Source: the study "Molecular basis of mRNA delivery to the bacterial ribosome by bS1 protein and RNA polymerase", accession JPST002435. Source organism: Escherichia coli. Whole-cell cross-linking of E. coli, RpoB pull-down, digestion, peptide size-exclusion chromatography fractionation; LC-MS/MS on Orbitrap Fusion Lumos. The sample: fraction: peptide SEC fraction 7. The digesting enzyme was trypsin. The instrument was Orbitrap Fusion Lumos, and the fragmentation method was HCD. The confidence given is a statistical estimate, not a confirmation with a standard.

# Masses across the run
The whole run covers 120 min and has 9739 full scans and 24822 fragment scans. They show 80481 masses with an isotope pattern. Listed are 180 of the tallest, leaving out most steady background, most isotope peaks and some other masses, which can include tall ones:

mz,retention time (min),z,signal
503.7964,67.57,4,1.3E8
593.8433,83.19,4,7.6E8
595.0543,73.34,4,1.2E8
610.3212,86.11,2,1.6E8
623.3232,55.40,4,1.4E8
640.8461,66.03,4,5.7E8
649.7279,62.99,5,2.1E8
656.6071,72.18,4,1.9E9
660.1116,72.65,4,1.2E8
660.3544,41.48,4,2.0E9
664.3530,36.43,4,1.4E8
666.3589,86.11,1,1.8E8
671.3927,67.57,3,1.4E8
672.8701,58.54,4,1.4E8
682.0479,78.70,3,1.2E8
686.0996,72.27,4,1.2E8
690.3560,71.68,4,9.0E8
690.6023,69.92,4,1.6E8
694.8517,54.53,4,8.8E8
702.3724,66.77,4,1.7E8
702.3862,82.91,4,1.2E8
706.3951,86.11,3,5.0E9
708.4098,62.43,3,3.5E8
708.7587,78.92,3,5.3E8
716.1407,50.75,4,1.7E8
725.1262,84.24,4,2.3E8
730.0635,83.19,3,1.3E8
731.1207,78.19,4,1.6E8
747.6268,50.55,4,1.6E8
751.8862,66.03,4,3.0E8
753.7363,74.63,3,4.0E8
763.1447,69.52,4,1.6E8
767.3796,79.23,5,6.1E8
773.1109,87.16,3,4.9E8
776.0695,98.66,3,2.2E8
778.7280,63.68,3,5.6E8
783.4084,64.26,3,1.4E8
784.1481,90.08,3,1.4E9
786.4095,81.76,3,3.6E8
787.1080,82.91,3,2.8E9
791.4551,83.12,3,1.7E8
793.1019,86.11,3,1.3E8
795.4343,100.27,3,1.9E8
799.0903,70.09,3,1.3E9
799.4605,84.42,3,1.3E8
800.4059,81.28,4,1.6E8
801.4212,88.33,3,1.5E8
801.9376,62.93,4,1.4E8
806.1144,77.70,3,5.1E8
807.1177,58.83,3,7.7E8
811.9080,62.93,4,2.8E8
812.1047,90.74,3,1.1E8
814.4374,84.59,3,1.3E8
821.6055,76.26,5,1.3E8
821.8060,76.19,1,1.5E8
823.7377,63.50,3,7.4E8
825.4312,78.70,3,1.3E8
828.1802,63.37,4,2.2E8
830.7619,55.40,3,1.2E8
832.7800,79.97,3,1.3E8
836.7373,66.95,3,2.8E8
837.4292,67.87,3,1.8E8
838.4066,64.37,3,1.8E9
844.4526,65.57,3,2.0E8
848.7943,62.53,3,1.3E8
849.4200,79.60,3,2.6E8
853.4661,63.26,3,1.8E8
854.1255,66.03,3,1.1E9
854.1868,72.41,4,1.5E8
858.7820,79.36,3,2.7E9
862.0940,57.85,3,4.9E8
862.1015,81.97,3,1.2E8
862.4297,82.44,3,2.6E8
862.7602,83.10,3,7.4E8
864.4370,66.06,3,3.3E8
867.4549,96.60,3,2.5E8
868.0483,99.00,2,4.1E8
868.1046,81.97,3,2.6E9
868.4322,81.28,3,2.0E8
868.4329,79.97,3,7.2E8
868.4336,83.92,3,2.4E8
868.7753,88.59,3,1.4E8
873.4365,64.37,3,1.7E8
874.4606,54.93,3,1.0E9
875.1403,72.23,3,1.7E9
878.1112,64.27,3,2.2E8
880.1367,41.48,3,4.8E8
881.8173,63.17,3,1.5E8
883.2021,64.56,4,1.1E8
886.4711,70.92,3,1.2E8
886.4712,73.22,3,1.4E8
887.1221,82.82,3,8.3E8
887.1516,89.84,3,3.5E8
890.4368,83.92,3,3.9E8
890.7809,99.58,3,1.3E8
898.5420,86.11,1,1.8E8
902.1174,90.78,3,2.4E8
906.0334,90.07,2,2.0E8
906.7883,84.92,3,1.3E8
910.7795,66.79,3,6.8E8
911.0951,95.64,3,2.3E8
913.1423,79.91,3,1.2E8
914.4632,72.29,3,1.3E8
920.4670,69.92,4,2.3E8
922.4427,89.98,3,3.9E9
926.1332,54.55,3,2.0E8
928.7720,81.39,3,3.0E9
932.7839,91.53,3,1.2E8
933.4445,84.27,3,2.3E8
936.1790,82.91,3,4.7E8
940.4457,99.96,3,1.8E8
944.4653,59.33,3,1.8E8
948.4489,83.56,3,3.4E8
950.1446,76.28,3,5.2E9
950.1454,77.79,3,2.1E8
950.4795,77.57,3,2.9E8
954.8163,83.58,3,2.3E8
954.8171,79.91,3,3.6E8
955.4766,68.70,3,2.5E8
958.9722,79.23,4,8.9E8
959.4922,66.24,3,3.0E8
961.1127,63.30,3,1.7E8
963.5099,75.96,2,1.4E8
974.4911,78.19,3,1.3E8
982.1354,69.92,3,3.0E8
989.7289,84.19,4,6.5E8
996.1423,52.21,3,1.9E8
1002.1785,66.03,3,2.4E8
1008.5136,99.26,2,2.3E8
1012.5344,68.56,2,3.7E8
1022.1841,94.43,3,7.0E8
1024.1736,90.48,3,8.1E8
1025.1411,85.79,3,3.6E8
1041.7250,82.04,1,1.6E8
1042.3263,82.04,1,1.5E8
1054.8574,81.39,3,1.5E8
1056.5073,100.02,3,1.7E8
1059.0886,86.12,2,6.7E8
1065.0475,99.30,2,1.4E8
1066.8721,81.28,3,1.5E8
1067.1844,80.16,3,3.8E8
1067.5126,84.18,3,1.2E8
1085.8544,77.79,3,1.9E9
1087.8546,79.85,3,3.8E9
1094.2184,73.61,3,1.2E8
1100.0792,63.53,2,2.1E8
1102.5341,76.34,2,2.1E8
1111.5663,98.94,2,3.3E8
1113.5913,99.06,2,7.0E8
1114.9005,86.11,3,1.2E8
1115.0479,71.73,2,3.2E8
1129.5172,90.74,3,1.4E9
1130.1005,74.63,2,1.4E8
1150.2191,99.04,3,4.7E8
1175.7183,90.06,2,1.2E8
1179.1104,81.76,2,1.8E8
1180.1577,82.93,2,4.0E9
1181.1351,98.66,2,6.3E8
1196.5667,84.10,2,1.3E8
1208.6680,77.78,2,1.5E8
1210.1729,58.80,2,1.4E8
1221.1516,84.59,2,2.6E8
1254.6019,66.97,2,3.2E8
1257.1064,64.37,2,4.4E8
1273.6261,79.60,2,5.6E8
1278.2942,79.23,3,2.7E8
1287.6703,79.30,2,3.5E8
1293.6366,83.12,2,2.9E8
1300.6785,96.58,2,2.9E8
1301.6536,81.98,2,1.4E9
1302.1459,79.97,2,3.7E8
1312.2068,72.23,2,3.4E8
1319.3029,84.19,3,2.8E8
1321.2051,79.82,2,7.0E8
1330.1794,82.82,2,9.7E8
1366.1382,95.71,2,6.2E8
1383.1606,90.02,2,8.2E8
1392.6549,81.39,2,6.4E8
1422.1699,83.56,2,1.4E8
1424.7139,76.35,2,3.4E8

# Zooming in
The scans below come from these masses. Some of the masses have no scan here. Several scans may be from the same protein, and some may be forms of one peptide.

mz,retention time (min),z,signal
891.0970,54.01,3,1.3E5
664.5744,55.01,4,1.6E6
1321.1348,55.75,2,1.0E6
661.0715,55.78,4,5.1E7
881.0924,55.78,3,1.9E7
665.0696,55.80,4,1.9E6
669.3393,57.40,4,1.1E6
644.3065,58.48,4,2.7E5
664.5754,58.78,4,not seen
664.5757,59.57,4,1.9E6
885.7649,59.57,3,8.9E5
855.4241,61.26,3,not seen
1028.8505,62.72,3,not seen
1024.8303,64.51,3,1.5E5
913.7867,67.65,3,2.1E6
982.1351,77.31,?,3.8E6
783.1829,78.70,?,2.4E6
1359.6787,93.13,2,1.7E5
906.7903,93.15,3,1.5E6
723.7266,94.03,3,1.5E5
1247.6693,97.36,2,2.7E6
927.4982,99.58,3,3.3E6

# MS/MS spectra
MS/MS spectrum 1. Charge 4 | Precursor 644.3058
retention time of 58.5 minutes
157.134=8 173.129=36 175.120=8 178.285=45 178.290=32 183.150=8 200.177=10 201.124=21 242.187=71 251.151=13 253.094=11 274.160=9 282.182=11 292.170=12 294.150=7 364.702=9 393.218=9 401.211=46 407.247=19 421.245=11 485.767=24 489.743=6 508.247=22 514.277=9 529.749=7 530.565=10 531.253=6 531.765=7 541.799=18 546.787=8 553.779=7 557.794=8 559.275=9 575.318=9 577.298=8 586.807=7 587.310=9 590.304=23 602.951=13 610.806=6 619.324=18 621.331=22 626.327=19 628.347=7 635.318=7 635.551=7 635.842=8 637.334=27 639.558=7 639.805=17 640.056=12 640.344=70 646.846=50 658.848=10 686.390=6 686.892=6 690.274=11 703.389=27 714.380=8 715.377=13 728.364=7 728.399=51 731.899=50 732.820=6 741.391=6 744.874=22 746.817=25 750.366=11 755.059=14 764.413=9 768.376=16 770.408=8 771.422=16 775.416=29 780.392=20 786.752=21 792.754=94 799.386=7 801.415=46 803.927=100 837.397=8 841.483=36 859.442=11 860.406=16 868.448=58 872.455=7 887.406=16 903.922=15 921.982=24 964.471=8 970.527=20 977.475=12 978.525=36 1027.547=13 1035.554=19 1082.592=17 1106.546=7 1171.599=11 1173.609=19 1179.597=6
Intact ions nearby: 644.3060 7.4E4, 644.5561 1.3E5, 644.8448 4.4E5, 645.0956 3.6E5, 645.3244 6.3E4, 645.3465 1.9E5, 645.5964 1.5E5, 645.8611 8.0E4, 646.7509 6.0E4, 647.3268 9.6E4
Peak assignments: 175.12: y1 +R, 575.32: y5, 801.42: y7 +PE, 401.21: y7^2+, 872.46: y8 +A, 1082.59: y10 +PL, 541.80: y10^2+, 744.87: y14^2+, 780.39: y15^2+ +A, 860.41: y16^2+ +C(+57.02), 903.92: y17^2+ +S, 251.15: b2 +IH, 637.33: b6, 768.38: b7 +M, 690.27: b13^2+, 746.82: b14^2+ +I, 887.41: b17^2+ +PLA, 619.32: b6-18, 750.37: b7-18, 837.40: b8-18, 639.81: prec-18^4+, 640.06: prec-17^4+, 282.18: PLA internal
Top hit: IHLDASMSC(+57.02)AGDPIPLAPETVAER with an aluminium ion in place of three protons (+23.958 Da); the site is not settled, fairly high, 90%

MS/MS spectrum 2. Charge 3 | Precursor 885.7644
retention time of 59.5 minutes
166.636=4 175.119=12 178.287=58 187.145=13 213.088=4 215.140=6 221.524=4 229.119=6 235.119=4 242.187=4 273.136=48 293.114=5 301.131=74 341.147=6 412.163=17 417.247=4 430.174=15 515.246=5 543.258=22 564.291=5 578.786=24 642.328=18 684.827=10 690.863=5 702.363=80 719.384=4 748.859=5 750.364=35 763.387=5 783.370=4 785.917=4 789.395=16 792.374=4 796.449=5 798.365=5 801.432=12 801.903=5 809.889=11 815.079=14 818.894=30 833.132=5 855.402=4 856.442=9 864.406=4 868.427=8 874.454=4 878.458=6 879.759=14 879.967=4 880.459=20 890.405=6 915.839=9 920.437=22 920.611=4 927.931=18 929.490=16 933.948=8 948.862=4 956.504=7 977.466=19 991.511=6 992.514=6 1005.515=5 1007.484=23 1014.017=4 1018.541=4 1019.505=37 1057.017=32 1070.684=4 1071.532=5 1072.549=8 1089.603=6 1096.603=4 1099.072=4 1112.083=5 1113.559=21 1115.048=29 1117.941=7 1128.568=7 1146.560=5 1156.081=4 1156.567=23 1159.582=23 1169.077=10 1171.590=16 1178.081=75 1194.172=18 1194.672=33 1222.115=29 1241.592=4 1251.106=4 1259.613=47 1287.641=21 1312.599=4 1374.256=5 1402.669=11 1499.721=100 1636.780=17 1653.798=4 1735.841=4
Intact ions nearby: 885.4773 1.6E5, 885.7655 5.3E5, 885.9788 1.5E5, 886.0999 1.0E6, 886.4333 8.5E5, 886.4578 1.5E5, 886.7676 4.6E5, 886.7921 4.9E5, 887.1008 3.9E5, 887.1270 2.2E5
Peak assignments: 175.12: y1 +R, 417.25: y3 +IE, 702.36: y6 +PGM, 801.43: y7 +V, 929.49: y8 +Q, 1072.55: y9 +E(+14.02), 1159.58: y10 +S, 1287.64: y11 +Q, 1402.67: y12 +D, 1499.72: y13 +P, 750.36: y13^2+, 1636.78: y14 +H, 818.89: y14^2+, 1735.84: y15 +V, 868.43: y15^2+, 933.95: y16^2+ +M, 1007.48: y17^2+ +F, 1057.02: y18^2+ +V, 1113.56: y19^2+ +I, 1178.08: y20^2+ +E, 1259.61: y21^2+ +Y, 301.13: b2 +HY, 430.17: b3 +E, 543.26: b4 +I, 642.33: b5 +V, 789.40: b6 +F, 920.44: b7 +M, 1019.51: b8 +V, 1156.57: b9 +H, 578.79: b9^2+, 684.83: b11^2+ +PD, 748.86: b12^2+ +Q, 792.37: b13^2+ +S, 927.93: b15^2+ +E(+14.02)Q, 977.47: b16^2+ +V, 809.89: y14-18^2+, 1169.08: y20-18^2+, 1251.11: y21-17^2+, 412.16: b3-18, 783.37: b13-18^2+, 273.14: a2, 991.51: a8, 1128.57: a9, 879.76: prec-18^3+, 213.09: PD internal, 235.12: HP internal, 293.11: YE internal, 341.15: PDQ internal, 515.25: FMVH internal, 992.51: a8 13C
Top hit: HYEIVFMVHPDQSE(+14.02)QVPGMIER, fairly high, 90%

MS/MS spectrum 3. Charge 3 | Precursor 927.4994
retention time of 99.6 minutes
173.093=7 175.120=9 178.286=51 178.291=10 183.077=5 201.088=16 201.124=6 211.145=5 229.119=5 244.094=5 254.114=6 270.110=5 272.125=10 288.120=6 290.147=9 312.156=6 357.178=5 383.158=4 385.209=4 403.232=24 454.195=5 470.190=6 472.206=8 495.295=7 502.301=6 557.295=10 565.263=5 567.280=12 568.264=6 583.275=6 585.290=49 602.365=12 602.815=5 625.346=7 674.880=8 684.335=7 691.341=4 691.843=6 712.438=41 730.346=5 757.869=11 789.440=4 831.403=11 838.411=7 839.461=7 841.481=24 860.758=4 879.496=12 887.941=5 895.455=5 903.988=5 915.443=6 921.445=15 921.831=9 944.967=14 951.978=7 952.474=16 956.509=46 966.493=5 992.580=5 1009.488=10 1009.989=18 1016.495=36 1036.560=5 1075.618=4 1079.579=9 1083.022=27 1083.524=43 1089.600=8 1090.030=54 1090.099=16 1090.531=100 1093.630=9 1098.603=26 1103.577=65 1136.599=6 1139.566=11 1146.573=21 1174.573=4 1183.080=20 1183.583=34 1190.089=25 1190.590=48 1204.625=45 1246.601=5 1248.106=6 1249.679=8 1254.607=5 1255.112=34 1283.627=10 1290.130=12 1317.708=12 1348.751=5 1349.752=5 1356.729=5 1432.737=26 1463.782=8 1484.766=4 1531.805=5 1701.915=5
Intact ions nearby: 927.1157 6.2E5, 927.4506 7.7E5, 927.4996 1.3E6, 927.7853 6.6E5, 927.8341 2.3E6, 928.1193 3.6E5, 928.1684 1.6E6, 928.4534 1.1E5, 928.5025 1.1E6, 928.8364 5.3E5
Peak assignments: 175.12: y1 +R, 290.15: y2 +D, 403.23: y3 +L, 502.30: y4 +V, 712.44: y6 +PL, 841.48: y7 +E, 956.51: y8 +D, 1103.58: y9 +F, 1204.63: y10 +T, 602.82: y10^2+, 1317.71: y11 +L, 1432.74: y12 +D, 1531.81: y13 +V, 1701.92: y15 +GL, 1098.60: y20^2+, 229.12: b2 +EV, 472.21: b4 +EN, 585.29: b5 +L, 966.49: b9, 1079.58: b10 +I, 1136.60: b11 +G, 1249.68: b12 +L, 1348.75: b13 +V, 1463.78: b14 +D, 1089.60: y20-18^2+, 1090.10: y20-17^2+, 454.20: b4-18, 567.28: b5-18, 568.26: b5-17, 201.12: a2, 557.30: a5, 921.83: prec-17^3+, 357.18: ENL internal, 385.21: GLVD internal, 495.30: PLNGI internal, 1349.75: b13 13C
Top hit: EVENLPLNGIGLVDLTFDEPLVLDR, high, 99%

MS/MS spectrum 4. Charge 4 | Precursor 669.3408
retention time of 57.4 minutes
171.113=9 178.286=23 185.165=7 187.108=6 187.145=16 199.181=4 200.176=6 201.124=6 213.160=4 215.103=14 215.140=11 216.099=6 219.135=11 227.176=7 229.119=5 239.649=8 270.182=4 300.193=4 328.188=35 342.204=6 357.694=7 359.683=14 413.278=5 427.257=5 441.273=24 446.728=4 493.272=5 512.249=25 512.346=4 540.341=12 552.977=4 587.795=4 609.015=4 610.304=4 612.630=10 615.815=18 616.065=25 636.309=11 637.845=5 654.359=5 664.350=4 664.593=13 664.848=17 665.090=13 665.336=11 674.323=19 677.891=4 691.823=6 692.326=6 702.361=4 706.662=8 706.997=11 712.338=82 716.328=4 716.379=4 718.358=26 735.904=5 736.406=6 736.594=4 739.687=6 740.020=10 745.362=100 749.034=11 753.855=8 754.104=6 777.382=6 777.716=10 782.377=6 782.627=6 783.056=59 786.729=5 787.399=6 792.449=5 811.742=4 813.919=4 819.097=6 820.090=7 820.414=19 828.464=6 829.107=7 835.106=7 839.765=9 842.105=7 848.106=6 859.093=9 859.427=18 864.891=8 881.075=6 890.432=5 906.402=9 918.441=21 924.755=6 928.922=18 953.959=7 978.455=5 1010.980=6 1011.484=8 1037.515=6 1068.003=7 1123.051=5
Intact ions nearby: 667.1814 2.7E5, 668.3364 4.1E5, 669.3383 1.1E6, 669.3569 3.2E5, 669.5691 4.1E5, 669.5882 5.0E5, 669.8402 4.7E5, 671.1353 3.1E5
Peak assignments: 239.65: y3^2+ +FRR, 664.35: y5 +AD, 446.73: y7^2+ +PM, 512.25: y8^2+ +M, 691.82: y11^2+ +PFD, 918.44: y17^2+, 612.63: y17^3+, 953.96: y18^2+ +A, 636.31: y18^3+, 1010.98: y19^2+ +N, 674.32: y19^3+, 1068.00: y20^2+ +N, 712.34: y20^3+, 745.36: y21^3+ +V, 783.06: y22^3+ +L, 615.82: y23^4+ +I, 859.09: y24^3+ +D, 215.10: b2 +VD, 328.19: b3 +I, 441.27: b4 +L, 540.34: b5 +V, 777.38: y6-18, 637.85: b14-18^2+, 187.11: a2, 300.19: a3, 413.28: a4, 512.35: a5, 185.17: LV-28 internal, 199.18: IL-28 internal, 201.12: DI-28 internal, 213.16: LV internal, 227.18: IL internal, 229.12: DI internal, 342.20: DIL internal, 616.07: y23^4+ 13C, 692.33: y11^2+ 13C, 859.43: y24^3+ 13C, 1011.48: y19^2+ 13C
Top hit: VDILVNNAGGGGPKPFDMPMADFRR, high, 99%

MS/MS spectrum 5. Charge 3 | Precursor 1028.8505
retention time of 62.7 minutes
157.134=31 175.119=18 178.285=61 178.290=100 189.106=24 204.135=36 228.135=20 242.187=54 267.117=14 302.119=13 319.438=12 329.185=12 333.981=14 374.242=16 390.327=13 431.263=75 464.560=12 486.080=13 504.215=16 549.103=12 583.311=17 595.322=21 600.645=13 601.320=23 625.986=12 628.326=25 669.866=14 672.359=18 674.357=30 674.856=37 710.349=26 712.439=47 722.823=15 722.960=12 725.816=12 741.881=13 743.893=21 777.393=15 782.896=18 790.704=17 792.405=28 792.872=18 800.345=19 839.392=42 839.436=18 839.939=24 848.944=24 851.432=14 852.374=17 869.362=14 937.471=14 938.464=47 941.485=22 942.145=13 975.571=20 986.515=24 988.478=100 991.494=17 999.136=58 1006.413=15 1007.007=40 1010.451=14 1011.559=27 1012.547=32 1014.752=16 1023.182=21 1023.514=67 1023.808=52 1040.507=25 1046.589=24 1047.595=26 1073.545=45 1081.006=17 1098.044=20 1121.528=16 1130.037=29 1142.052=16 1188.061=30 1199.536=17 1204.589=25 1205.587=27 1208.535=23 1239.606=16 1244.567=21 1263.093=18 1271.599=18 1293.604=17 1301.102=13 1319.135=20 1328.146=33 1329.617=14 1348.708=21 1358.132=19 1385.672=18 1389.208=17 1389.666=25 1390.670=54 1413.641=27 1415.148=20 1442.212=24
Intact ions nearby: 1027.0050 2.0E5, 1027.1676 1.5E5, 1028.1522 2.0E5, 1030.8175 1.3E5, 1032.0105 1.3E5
Peak assignments: 204.14: y2 +GK, 374.24: y4 +GI, 431.26: y5 +G, 712.44: y8 +PAI, 986.52: y10 +C(+57.02)N, 1073.55: y11 +S, 1204.59: y12 +M, 1389.67: y14 +GQ, 1130.04: b20^2+, 1348.71: b12-18, 674.86: b12-18^2+, 782.90: b14-18^2+, 839.44: b15-18^2+, 839.94: b15-17^2+, 1121.53: b20-17^2+, 1319.14: b24-17^2+, 1023.18: prec-17^3+, 1023.51: prec-17^3+ 13C, 1205.59: y12 13C
Top hit: M(+15.99)GQQTLLLTHNIDTLGQMSC(+57.02)NPAIGGIGK, fairly high, 90%

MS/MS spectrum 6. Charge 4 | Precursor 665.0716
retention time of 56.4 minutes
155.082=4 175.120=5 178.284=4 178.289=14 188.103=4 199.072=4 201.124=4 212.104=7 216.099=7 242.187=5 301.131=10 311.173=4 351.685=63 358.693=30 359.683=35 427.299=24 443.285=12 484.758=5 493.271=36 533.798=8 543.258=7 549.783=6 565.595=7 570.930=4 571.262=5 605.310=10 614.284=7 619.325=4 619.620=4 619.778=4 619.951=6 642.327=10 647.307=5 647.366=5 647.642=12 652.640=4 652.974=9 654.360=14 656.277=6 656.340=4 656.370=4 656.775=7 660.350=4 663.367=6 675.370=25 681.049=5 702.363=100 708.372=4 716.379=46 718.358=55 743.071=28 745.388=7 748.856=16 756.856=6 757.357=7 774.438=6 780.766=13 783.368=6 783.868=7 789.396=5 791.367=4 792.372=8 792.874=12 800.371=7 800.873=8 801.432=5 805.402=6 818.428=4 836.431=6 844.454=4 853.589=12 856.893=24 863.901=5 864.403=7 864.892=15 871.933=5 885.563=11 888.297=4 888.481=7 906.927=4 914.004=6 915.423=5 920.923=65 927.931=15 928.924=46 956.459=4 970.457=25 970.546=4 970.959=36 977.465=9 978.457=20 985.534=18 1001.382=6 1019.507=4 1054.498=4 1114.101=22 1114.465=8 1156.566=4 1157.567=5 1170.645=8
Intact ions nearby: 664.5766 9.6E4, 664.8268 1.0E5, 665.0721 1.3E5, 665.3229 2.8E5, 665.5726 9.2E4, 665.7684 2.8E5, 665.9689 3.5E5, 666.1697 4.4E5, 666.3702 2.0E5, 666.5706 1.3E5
Against scan 2, the neutral mass is about 1.99 Da heavier. Recurring here: scan 2's b4, b5, b6, b8, b9, b12^2+, b13^2+ and y1.
Peak assignments: 175.12: y1 +R, 718.36: y6, 359.68: y6^2+, 301.13: b2 +HY, 543.26: b4 +EI, 642.33: b5 +V, 789.40: b6 +F, 1019.51: b8 +MV, 1156.57: b9 +H, 748.86: b12^2+ +PDQ, 792.37: b13^2+ +S, 856.89: b14^2+ +E, 920.92: b15^2+ +Q, 614.28: b15^3+, 970.46: b16^2+ +V, 647.31: b16^3+, 654.36: y6-64, 783.37: b13-18^2+, 783.87: b13-18^2+ 13C, 792.87: b13^2+ 13C, 970.96: b16^2+ 13C, 1157.57: b9 13C
Top hit: HYEIVFMVHPDQSEQVPGM(+15.99)IER, low, 50% / HYEIVFM(+15.99)VHPDQSEQVPGMIER, low, 45%

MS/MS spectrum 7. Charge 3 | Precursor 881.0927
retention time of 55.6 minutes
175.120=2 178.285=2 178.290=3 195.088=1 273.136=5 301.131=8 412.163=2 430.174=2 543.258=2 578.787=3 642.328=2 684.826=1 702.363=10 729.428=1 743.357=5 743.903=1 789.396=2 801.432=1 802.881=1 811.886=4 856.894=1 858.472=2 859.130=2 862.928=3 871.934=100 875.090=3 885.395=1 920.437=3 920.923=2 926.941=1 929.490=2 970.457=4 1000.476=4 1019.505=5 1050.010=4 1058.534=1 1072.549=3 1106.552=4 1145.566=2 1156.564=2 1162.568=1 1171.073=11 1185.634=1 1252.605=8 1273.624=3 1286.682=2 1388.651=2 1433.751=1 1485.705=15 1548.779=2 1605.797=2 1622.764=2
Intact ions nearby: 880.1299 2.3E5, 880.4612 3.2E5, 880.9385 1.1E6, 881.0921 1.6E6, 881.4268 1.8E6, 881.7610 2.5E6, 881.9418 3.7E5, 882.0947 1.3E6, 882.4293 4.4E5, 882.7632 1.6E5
Compared with scan 2, this peptide measures about 14.02 Da lighter. The peaks in common include that scan's b8, b9, b9^2+, b11^2+, y1, y6, y7 and y8. Shifted by that mass, divided by the ion's charge: scan 2's b15^2+ to 920.92, b16^2+ to 970.46, y9 to 1058.53, y10 to 1145.57, y11 to 1273.62.
Peak assignments: 175.12: y1 +R, 702.36: y6, 801.43: y7 +V, 929.49: y8 +Q, 1058.53: y9 +E, 1145.57: y10 +S, 1273.62: y11 +Q, 1388.65: y12 +D, 1485.71: y13 +P, 743.36: y13^2+, 1622.76: y14 +H, 811.89: y14^2+, 926.94: y16^2+ +MV, 1000.48: y17^2+ +F, 1050.01: y18^2+ +V, 1106.55: y19^2+ +I, 1171.07: y20^2+ +E, 1252.61: y21^2+ +Y, 301.13: b2 +HY, 430.17: b3 +E, 543.26: b4 +I, 642.33: b5 +V, 789.40: b6 +F, 920.44: b7 +M, 1019.51: b8 +V, 1156.56: b9 +H, 578.79: b9^2+, 684.83: b11^2+ +PD, 856.89: b14^2+ +QSE, 920.92: b15^2+ +Q, 970.46: b16^2+ +V, 802.88: y14-18^2+, 1162.57: y20-17^2+, 412.16: b3-18, 273.14: a2, 875.09: prec-18^3+
Top hit: HYEIVFMVHPDQSEQVPGMIER, high, 99%

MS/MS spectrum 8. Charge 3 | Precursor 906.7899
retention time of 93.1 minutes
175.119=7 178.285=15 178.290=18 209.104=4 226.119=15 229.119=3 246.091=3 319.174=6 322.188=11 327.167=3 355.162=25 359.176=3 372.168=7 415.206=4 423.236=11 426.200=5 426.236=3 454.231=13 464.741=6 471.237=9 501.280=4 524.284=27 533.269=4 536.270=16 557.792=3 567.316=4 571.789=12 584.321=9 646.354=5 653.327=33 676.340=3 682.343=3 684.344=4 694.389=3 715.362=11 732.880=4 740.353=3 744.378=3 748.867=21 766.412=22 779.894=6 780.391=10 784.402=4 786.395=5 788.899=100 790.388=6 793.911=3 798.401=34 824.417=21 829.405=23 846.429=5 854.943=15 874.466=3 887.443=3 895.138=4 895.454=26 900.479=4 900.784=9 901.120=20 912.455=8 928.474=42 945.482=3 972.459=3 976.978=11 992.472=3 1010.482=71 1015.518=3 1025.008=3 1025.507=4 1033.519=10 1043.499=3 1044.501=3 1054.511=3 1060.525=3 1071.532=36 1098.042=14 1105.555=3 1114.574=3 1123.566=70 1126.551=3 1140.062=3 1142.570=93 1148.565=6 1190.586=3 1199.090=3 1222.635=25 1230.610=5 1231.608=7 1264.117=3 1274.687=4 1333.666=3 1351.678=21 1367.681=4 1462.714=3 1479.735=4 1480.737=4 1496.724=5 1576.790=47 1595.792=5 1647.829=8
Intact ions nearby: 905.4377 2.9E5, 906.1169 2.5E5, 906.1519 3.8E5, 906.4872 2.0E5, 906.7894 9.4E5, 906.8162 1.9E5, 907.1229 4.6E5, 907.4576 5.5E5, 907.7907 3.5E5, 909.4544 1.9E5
Peak assignments: 175.12: y1 +R, 322.19: y2 +F, 423.24: y3 +T, 524.28: y4 +T, 653.33: y5 +E, 327.17: y5^2+, 766.41: y6 +L, 895.45: y7 +E, 1010.48: y8 +D, 1123.57: y9 +I, 1222.64: y10 +V, 1351.68: y11 +E, 676.34: y11^2+, 1479.74: y12 +Q, 1576.79: y13 +P, 788.90: y13^2+, 1647.83: y14 +A, 824.42: y14^2+, 945.48: y16^2+ +VE(+14.02), 209.10: b2 +AH, 372.17: b3 +Y, 471.24: b4 +V, 584.32: b5 +L, 715.36: b6 +M, 829.41: b7 +N, 415.21: b7^2+, 928.47: b8 +V, 464.74: b8^2+, 1071.53: b9 +E(+14.02), 536.27: b9^2+, 1142.57: b10 +A, 571.79: b10^2+, 1367.68: b12 +PQ, 684.34: b12^2+, 1496.72: b13 +E, 748.87: b13^2+, 1595.79: b14 +V, 798.40: b14^2+, 854.94: b15^2+ +I, 912.46: b16^2+ +D, 976.98: b17^2+ +E, 1033.52: b18^2+ +L, 1098.04: b19^2+ +E, 1148.57: b20^2+ +T, 1199.09: b21^2+ +T, 992.47: y8-18, 1105.56: y9-18, 1333.67: y11-18, 1462.71: y12-17, 779.89: y13-18^2+, 780.39: y13-17^2+, 1054.51: b9-17, 740.35: b13-17^2+, 846.43: b15-17^2+, 1025.01: b18-17^2+, 1140.06: b20-17^2+, 1190.59: b21-17^2+, 1264.12: b22-17^2+, 900.48: a8, 1114.57: a10, 900.78: prec-18^3+, 901.12: prec-17^3+, 226.12: PQ internal, 229.12: EV internal, 246.09: MN internal, 355.16: PQE internal, 359.18: LMN internal, 426.20: APQE internal, 454.23: PQEV internal, 567.32: PQEVI internal, 682.34: PQEVID internal, 1025.51: b18-17^2+ 13C, 1480.74: y12 13C
Top hit: AHYVLMNVE(+14.02)APQEVIDELETTFR, fairly high, 90%

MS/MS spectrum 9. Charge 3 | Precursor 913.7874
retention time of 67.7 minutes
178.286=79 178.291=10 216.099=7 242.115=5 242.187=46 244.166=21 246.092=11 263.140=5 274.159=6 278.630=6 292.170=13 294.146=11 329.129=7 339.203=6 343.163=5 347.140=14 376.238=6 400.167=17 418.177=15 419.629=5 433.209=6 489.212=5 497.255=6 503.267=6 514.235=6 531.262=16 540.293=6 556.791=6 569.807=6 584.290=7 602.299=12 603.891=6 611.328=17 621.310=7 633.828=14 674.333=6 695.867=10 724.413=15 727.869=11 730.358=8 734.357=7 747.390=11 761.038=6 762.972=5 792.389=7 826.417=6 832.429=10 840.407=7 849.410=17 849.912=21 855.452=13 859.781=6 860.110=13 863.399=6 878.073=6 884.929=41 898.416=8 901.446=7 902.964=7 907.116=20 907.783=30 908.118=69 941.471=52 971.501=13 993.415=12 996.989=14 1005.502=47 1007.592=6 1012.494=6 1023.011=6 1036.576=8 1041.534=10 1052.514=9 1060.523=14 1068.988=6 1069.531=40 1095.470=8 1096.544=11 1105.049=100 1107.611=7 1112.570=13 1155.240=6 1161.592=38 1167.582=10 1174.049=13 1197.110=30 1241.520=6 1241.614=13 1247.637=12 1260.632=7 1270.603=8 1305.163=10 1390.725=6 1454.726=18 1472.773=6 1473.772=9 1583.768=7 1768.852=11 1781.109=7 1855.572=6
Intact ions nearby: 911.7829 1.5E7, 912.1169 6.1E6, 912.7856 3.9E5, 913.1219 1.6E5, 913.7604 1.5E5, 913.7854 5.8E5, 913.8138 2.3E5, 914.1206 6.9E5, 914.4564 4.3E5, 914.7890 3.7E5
Peak assignments: 540.29: y4, 611.33: y5 +A, 724.41: y6 +I, 855.45: y7 +M, 1041.53: y8 +W, 1112.57: y9 +A, 556.79: y9^2+, 1241.61: y10 +E, 621.31: y10^2+, 1454.73: y13 +GGV, 727.87: y13^2+, 1583.77: y14 +E, 792.39: y14^2+, 849.41: y15^2+ +N, 1768.85: y16 +A, 884.93: y16^2+, 941.47: y17^2+ +I, 1005.50: y18^2+ +Q, 1069.53: y19^2+ +Q, 1105.05: y20^2+ +A, 1161.59: y21^2+ +L, 1197.11: y22^2+ +A, 1247.64: y23^2+ +T, 246.09: b2 +MN, 347.14: b3 +T, 418.18: b4 +A, 531.26: b5 +L, 602.30: b6 +A, 730.36: b7 +Q, 971.50: b9 +QI, 996.99: y18-17^2+, 1060.52: y19-18^2+, 1096.54: y20-17^2+, 329.13: b3-18, 400.17: b4-18, 514.24: b5-17, 584.29: b6-18, 840.41: b8-18, 503.27: a5, 907.78: prec-18^3+, 908.12: prec-17^3+, 216.10: NT internal, 343.16: EGGV internal, 849.91: y15^2+ 13C
Top hit: MNTALAQQIANEGGVEAWMIAQQHK, high, 99%

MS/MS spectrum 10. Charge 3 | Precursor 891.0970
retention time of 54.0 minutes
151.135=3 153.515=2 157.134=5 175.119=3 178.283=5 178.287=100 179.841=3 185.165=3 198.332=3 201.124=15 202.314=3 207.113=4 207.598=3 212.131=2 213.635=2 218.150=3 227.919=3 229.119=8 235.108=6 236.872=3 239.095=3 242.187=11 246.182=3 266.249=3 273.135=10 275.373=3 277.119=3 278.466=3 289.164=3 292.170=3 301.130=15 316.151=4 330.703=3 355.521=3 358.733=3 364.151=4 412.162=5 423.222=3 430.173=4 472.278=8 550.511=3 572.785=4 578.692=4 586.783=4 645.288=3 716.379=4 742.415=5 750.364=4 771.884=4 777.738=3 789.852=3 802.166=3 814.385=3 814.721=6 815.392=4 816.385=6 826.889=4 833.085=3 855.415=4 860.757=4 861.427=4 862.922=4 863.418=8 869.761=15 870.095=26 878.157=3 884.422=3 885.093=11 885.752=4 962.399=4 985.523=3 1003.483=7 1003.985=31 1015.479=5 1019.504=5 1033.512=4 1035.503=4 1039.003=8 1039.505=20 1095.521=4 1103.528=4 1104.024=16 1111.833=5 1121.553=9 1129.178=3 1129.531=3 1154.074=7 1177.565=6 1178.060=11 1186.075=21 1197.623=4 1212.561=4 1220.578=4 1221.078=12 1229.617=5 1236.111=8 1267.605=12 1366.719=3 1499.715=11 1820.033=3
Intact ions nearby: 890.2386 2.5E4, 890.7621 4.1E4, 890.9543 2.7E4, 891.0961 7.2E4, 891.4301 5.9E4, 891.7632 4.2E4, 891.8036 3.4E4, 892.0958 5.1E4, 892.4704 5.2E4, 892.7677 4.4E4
Peak assignments: 175.12: y1 +R, 716.38: y6, 1499.72: y13, 750.36: y13^2+, 1015.48: y17^2+, 1121.55: y19^2+ +IV, 1186.08: y20^2+ +E, 1267.61: y21^2+ +Y, 301.13: b2 +HY, 430.17: b3 +E, 1035.50: b8, 586.78: b9^2+ +H, 1177.57: b20^2+, 1154.07: y20-64^2+, 412.16: b3-18, 273.14: a2, 869.76: prec-64^3+, 885.09: prec-18^3+, 870.10: prec-64^3+ 13C, 1178.06: b20^2+ 13C
Top hit: HYEIVFM(+15.99)VHPDQSEQVPGMIE(+14.02)R, very low, 25% / HYEIVFMVH(+15.99)PDQSEQVPGMIE(+14.02)R, very low, 15%

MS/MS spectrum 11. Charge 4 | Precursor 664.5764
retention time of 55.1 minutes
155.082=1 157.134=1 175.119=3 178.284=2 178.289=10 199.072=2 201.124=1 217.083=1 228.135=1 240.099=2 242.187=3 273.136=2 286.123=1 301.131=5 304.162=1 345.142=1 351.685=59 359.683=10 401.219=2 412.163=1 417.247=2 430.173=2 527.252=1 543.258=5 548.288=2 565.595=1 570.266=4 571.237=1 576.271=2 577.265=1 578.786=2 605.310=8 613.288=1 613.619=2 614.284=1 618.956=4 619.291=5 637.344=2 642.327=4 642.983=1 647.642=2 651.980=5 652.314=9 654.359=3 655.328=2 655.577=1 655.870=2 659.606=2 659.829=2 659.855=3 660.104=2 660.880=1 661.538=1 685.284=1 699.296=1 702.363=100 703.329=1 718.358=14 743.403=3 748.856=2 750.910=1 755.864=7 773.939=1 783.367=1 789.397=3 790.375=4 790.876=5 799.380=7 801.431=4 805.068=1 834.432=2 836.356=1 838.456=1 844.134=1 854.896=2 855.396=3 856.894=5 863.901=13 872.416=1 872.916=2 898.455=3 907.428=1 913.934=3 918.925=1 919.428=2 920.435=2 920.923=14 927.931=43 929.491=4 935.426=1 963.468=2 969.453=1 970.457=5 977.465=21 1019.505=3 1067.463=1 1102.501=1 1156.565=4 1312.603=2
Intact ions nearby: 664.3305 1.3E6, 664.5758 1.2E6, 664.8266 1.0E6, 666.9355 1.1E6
Peak assignments: none
Top hit: unknown

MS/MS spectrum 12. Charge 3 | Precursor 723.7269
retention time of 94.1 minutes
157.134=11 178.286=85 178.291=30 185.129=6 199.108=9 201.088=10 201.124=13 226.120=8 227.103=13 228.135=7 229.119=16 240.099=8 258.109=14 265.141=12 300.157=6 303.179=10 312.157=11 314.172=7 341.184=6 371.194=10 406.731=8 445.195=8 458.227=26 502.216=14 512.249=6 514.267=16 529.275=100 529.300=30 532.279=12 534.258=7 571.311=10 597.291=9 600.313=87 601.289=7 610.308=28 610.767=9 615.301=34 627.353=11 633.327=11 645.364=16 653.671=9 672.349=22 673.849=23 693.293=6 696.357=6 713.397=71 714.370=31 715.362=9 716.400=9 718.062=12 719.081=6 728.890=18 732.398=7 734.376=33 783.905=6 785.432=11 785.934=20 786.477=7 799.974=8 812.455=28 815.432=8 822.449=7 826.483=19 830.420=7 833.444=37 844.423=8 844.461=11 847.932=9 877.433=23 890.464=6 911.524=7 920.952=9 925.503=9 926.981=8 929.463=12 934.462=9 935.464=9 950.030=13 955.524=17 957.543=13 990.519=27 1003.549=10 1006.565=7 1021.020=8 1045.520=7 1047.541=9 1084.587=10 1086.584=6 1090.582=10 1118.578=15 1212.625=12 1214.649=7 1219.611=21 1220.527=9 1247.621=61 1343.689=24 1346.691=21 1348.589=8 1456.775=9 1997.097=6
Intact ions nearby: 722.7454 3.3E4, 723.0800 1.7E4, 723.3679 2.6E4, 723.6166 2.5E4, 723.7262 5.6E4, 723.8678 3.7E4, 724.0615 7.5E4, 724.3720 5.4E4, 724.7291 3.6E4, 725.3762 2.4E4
Peak assignments: 529.28: y4, 265.14: y4^2+, 600.31: y5 +A, 713.40: y6 +I, 826.48: y7 +L, 955.52: y8 +E, 1212.63: y10 +EQ, 201.09: b2 +EA, 314.17: b3 +I, 532.28: b5 +FA, 645.36: b6 +L, 716.40: b7 +A, 844.46: b8 +Q, 957.54: b9 +I, 1086.58: b10 +E, 1214.65: b11 +Q, 1343.69: b12 +E, 1456.78: b13 +L, 512.25: y4-17, 514.27: b5-18, 627.35: b6-18, 312.16: APE(+14.02) internal, 371.19: QIE internal
Top hit: EAIFALAQIEQELIAPE(+14.02)NR, low, 45% / EAIFALAQIEQELIAPENR(+14.02), low, 40%

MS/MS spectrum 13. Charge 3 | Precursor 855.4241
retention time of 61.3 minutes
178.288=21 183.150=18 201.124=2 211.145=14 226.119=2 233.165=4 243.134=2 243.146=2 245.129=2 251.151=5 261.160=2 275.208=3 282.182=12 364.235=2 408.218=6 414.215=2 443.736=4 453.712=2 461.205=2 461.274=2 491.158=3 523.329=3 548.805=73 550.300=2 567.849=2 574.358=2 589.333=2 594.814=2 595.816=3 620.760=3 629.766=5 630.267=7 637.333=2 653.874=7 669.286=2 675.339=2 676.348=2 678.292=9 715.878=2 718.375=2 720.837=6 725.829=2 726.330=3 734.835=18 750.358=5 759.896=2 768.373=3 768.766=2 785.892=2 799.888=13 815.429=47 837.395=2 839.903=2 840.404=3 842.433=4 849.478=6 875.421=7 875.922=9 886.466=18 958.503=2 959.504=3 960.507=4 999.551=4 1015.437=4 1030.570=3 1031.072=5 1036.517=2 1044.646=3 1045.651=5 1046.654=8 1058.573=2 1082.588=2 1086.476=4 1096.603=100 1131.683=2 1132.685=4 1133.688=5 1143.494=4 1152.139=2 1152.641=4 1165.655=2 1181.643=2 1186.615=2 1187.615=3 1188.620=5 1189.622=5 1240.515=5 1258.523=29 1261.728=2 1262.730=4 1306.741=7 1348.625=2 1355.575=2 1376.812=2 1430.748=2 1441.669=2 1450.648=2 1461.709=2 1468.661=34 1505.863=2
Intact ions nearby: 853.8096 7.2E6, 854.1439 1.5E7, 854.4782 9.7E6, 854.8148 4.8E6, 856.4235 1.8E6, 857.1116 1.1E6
Compared with scan 1, the neutral mass is about 9.94 Da lighter. Shared peaks include that scan's b2, b6 and b7.
Peak assignments: 589.33: y5, 718.38: y6 +E, 815.43: y7 +P, 408.22: y7^2+, 886.47: y8 +A, 443.74: y8^2+, 999.55: y9 +L, 1096.60: y10 +P, 548.81: y10^2+, 1306.74: y12 +PI, 653.87: y12^2+, 251.15: b2 +IH, 364.24: b3 +L, 550.30: b5 +DA, 637.33: b6 +S, 768.37: b7 +M, 1015.44: b9 +SC(+57.02), 1086.48: b10 +A, 1143.49: b11 +G, 1258.52: b12 +D, 629.77: b12^2+, 1355.58: b13 +P, 678.29: b13^2+, 1468.66: b14 +I, 734.84: b14^2+, 839.90: b16^2+ +PL, 875.42: b17^2+ +A, 750.36: b7-18, 837.40: b8-18, 1240.52: b12-18, 620.76: b12-18^2+, 669.29: b13-18^2+, 1450.65: b14-18, 725.83: b14-18^2+, 183.15: PI-28 internal, 201.12: TV internal, 211.15: PI internal, 282.18: PLA internal, 630.27: b12^2+ 13C, 726.33: b14-18^2+ 13C, 840.40: b16^2+ 13C, 875.92: b17^2+ 13C
Top hit: IHLDASMSC(+57.02)AGDPIPLAPETVAE(+14.02)R, medium, 75%

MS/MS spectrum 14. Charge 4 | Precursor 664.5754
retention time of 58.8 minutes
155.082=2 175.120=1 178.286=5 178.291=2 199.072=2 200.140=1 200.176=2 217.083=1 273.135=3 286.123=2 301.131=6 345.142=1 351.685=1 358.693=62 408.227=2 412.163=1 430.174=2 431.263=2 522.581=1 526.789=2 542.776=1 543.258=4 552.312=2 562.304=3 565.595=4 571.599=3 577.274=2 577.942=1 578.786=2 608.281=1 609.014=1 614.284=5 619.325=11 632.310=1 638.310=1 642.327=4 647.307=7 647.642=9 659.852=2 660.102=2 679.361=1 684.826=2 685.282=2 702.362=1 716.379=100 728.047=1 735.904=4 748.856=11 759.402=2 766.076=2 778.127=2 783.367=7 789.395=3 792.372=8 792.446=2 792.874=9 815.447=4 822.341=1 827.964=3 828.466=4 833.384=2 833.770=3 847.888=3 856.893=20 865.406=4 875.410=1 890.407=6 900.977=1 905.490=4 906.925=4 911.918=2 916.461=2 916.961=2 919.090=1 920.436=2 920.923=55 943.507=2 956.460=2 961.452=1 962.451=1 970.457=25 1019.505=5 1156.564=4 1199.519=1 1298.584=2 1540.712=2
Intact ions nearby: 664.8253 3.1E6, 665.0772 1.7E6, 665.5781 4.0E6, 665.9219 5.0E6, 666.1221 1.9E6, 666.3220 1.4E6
Same neutral mass as scan 2, at another charge. A modification may sit on another residue here, which would move the fragments between the two sites. Shared peaks include scan 2's b7, b8, b9, b9^2+, b11^2+, b12^2+, b13^2+ and y1.
Peak assignments: 175.12: y1 +R, 431.26: y3 +IE(+14.02), 562.30: y4 +M, 619.33: y5 +G, 716.38: y6 +P, 358.69: y6^2+, 815.45: y7 +V, 408.23: y7^2+, 943.51: y8 +Q, 301.13: b2 +HY, 430.17: b3 +E, 543.26: b4 +I, 642.33: b5 +V, 789.40: b6 +F, 920.44: b7 +M, 1019.51: b8 +V, 1156.56: b9 +H, 578.79: b9^2+, 684.83: b11^2+ +PD, 748.86: b12^2+ +Q, 792.37: b13^2+ +S, 856.89: b14^2+ +E, 571.60: b14^3+, 920.92: b15^2+ +Q, 614.28: b15^3+, 970.46: b16^2+ +V, 647.31: b16^3+, 412.16: b3-18, 783.37: b13-18^2+, 847.89: b14-18^2+, 911.92: b15-18^2+, 961.45: b16-18^2+, 273.14: a2, 155.08: PG internal, 199.07: SE-18 internal, 217.08: SE internal, 286.12: PGM internal, 345.14: QSE internal, 685.28: PDQSEQ internal, 647.64: b16^3+ 13C, 792.87: b13^2+ 13C
Top hit: HYEIVFMVHPDQSEQVPGMIE(+14.02)R, fairly high, 85%

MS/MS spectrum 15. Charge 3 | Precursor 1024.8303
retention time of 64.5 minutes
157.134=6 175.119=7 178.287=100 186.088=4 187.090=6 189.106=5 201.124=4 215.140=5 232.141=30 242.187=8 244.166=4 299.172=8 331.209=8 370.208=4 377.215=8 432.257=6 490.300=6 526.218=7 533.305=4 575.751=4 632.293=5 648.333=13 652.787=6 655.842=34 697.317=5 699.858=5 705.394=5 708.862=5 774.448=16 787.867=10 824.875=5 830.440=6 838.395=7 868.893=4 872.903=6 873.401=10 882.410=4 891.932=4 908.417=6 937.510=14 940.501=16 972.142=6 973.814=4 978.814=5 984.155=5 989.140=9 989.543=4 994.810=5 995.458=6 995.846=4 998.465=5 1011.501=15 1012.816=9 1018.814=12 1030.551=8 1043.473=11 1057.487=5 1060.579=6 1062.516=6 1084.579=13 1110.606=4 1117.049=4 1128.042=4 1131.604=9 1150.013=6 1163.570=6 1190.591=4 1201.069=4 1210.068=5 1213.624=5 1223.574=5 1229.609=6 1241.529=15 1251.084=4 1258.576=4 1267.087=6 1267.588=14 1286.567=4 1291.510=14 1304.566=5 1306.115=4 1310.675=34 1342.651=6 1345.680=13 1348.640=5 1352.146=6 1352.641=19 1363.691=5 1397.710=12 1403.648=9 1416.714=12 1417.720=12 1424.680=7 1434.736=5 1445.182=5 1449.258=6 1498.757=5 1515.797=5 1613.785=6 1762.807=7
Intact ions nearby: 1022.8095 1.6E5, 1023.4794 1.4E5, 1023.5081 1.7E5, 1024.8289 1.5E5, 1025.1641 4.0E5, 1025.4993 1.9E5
Peak assignments: 175.12: y1 +R, 377.22: y3 +TT, 490.30: y4 +I, 774.45: y7 +GNI, 937.51: y8 +Y, 1084.58: y9 +F, 1213.62: y10 +E, 1310.68: y11 +P, 655.84: y11^2+, 1397.71: y12 +S, 1498.76: y13 +T, 1613.79: y14 +D, 1128.04: y19^2+, 1267.09: y21^2+ +DY, 1352.15: y23^2+ +GL, 299.17: b3 +LAN, 370.21: b4 +A, 787.87: b14^2+, 838.40: b15^2+ +T, 1762.81: b16 +S, 1150.01: b20^2+, 1348.64: b24^2+, 1201.07: y20-17^2+, 1258.58: y21-17^2+, 872.90: b16-18^2+, 873.40: b16-17^2+, 157.13: a2, 1267.59: y21^2+ 13C
Top hit: LANAGLDYYNHNLDTSPEFYGNIITTR, high, 99%

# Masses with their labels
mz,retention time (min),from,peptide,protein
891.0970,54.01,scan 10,HYEIVFM(+15.99)VHPDQSEQVPGMIE(+14.02)R (only a guess),"rpsF, if the peptide is right"
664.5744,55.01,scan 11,no label,-
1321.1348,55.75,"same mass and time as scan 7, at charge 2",HYEIVFMVHPDQSEQVPGMIER,rpsF
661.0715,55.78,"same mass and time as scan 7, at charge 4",HYEIVFMVHPDQSEQVPGMIER,rpsF
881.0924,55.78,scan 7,HYEIVFMVHPDQSEQVPGMIER,rpsF
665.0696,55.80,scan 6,HYEIVFMVHPDQSEQVPGM(+15.99)IER (site uncertain),rpsF
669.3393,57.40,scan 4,VDILVNNAGGGGPKPFDMPMADFRR,hdhA
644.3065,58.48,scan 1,IHLDASMSC(+57.02)AGDPIPLAPETVAER + an aluminium ion in place of three protons (+23.958 Da) (site open),gatZ
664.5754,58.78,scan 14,HYEIVFMVHPDQSEQVPGMIE(+14.02)R,rpsF
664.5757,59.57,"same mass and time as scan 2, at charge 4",HYEIVFMVHPDQSE(+14.02)QVPGMIER,rpsF
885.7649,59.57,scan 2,HYEIVFMVHPDQSE(+14.02)QVPGMIER,rpsF
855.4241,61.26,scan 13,IHLDASMSC(+57.02)AGDPIPLAPETVAE(+14.02)R (uncertain),"gatZ, if the peptide is right"
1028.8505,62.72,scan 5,M(+15.99)GQQTLLLTHNIDTLGQMSC(+57.02)NPAIGGIGK,mnmG
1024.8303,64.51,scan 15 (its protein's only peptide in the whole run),LANAGLDYYNHNLDTSPEFYGNIITTR,bioB (rests on one peptide)
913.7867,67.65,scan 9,MNTALAQQIANEGGVEAWMIAQQHK,cysN
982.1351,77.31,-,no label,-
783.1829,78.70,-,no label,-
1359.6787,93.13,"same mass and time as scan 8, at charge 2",AHYVLMNVE(+14.02)APQEVIDELETTFR,rpsF
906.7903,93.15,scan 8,AHYVLMNVE(+14.02)APQEVIDELETTFR,rpsF
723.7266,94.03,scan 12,EAIFALAQIEQELIAPE(+14.02)NR (site uncertain),gatZ
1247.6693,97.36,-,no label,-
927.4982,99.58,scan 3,EVENLPLNGIGLVDLTFDEPLVLDR,cysN

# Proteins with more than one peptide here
- Scans 1 and 12: 2 peptides of D-tagatose-1,6-bisphosphate aldolase subunit GatZ (gatZ, P0C8J8). These scans cover residues 121-144 and 290-308 of its 420 residues. Scan 13 may belong here too.
- Scans 2, 6, 7, 8 and 14: 2 peptides of Small ribosomal subunit protein bS6 (rpsF, P0A4D1). These scans cover residues 3-24 and 57-79 of its 131 residues. Scan 10 may belong here too.
- Scans 3 and 9: 2 peptides of Sulfate adenylyltransferase subunit 1 (cysN, Q8X7X7). These scans cover residues 1-25 and 384-408 of its 475 residues.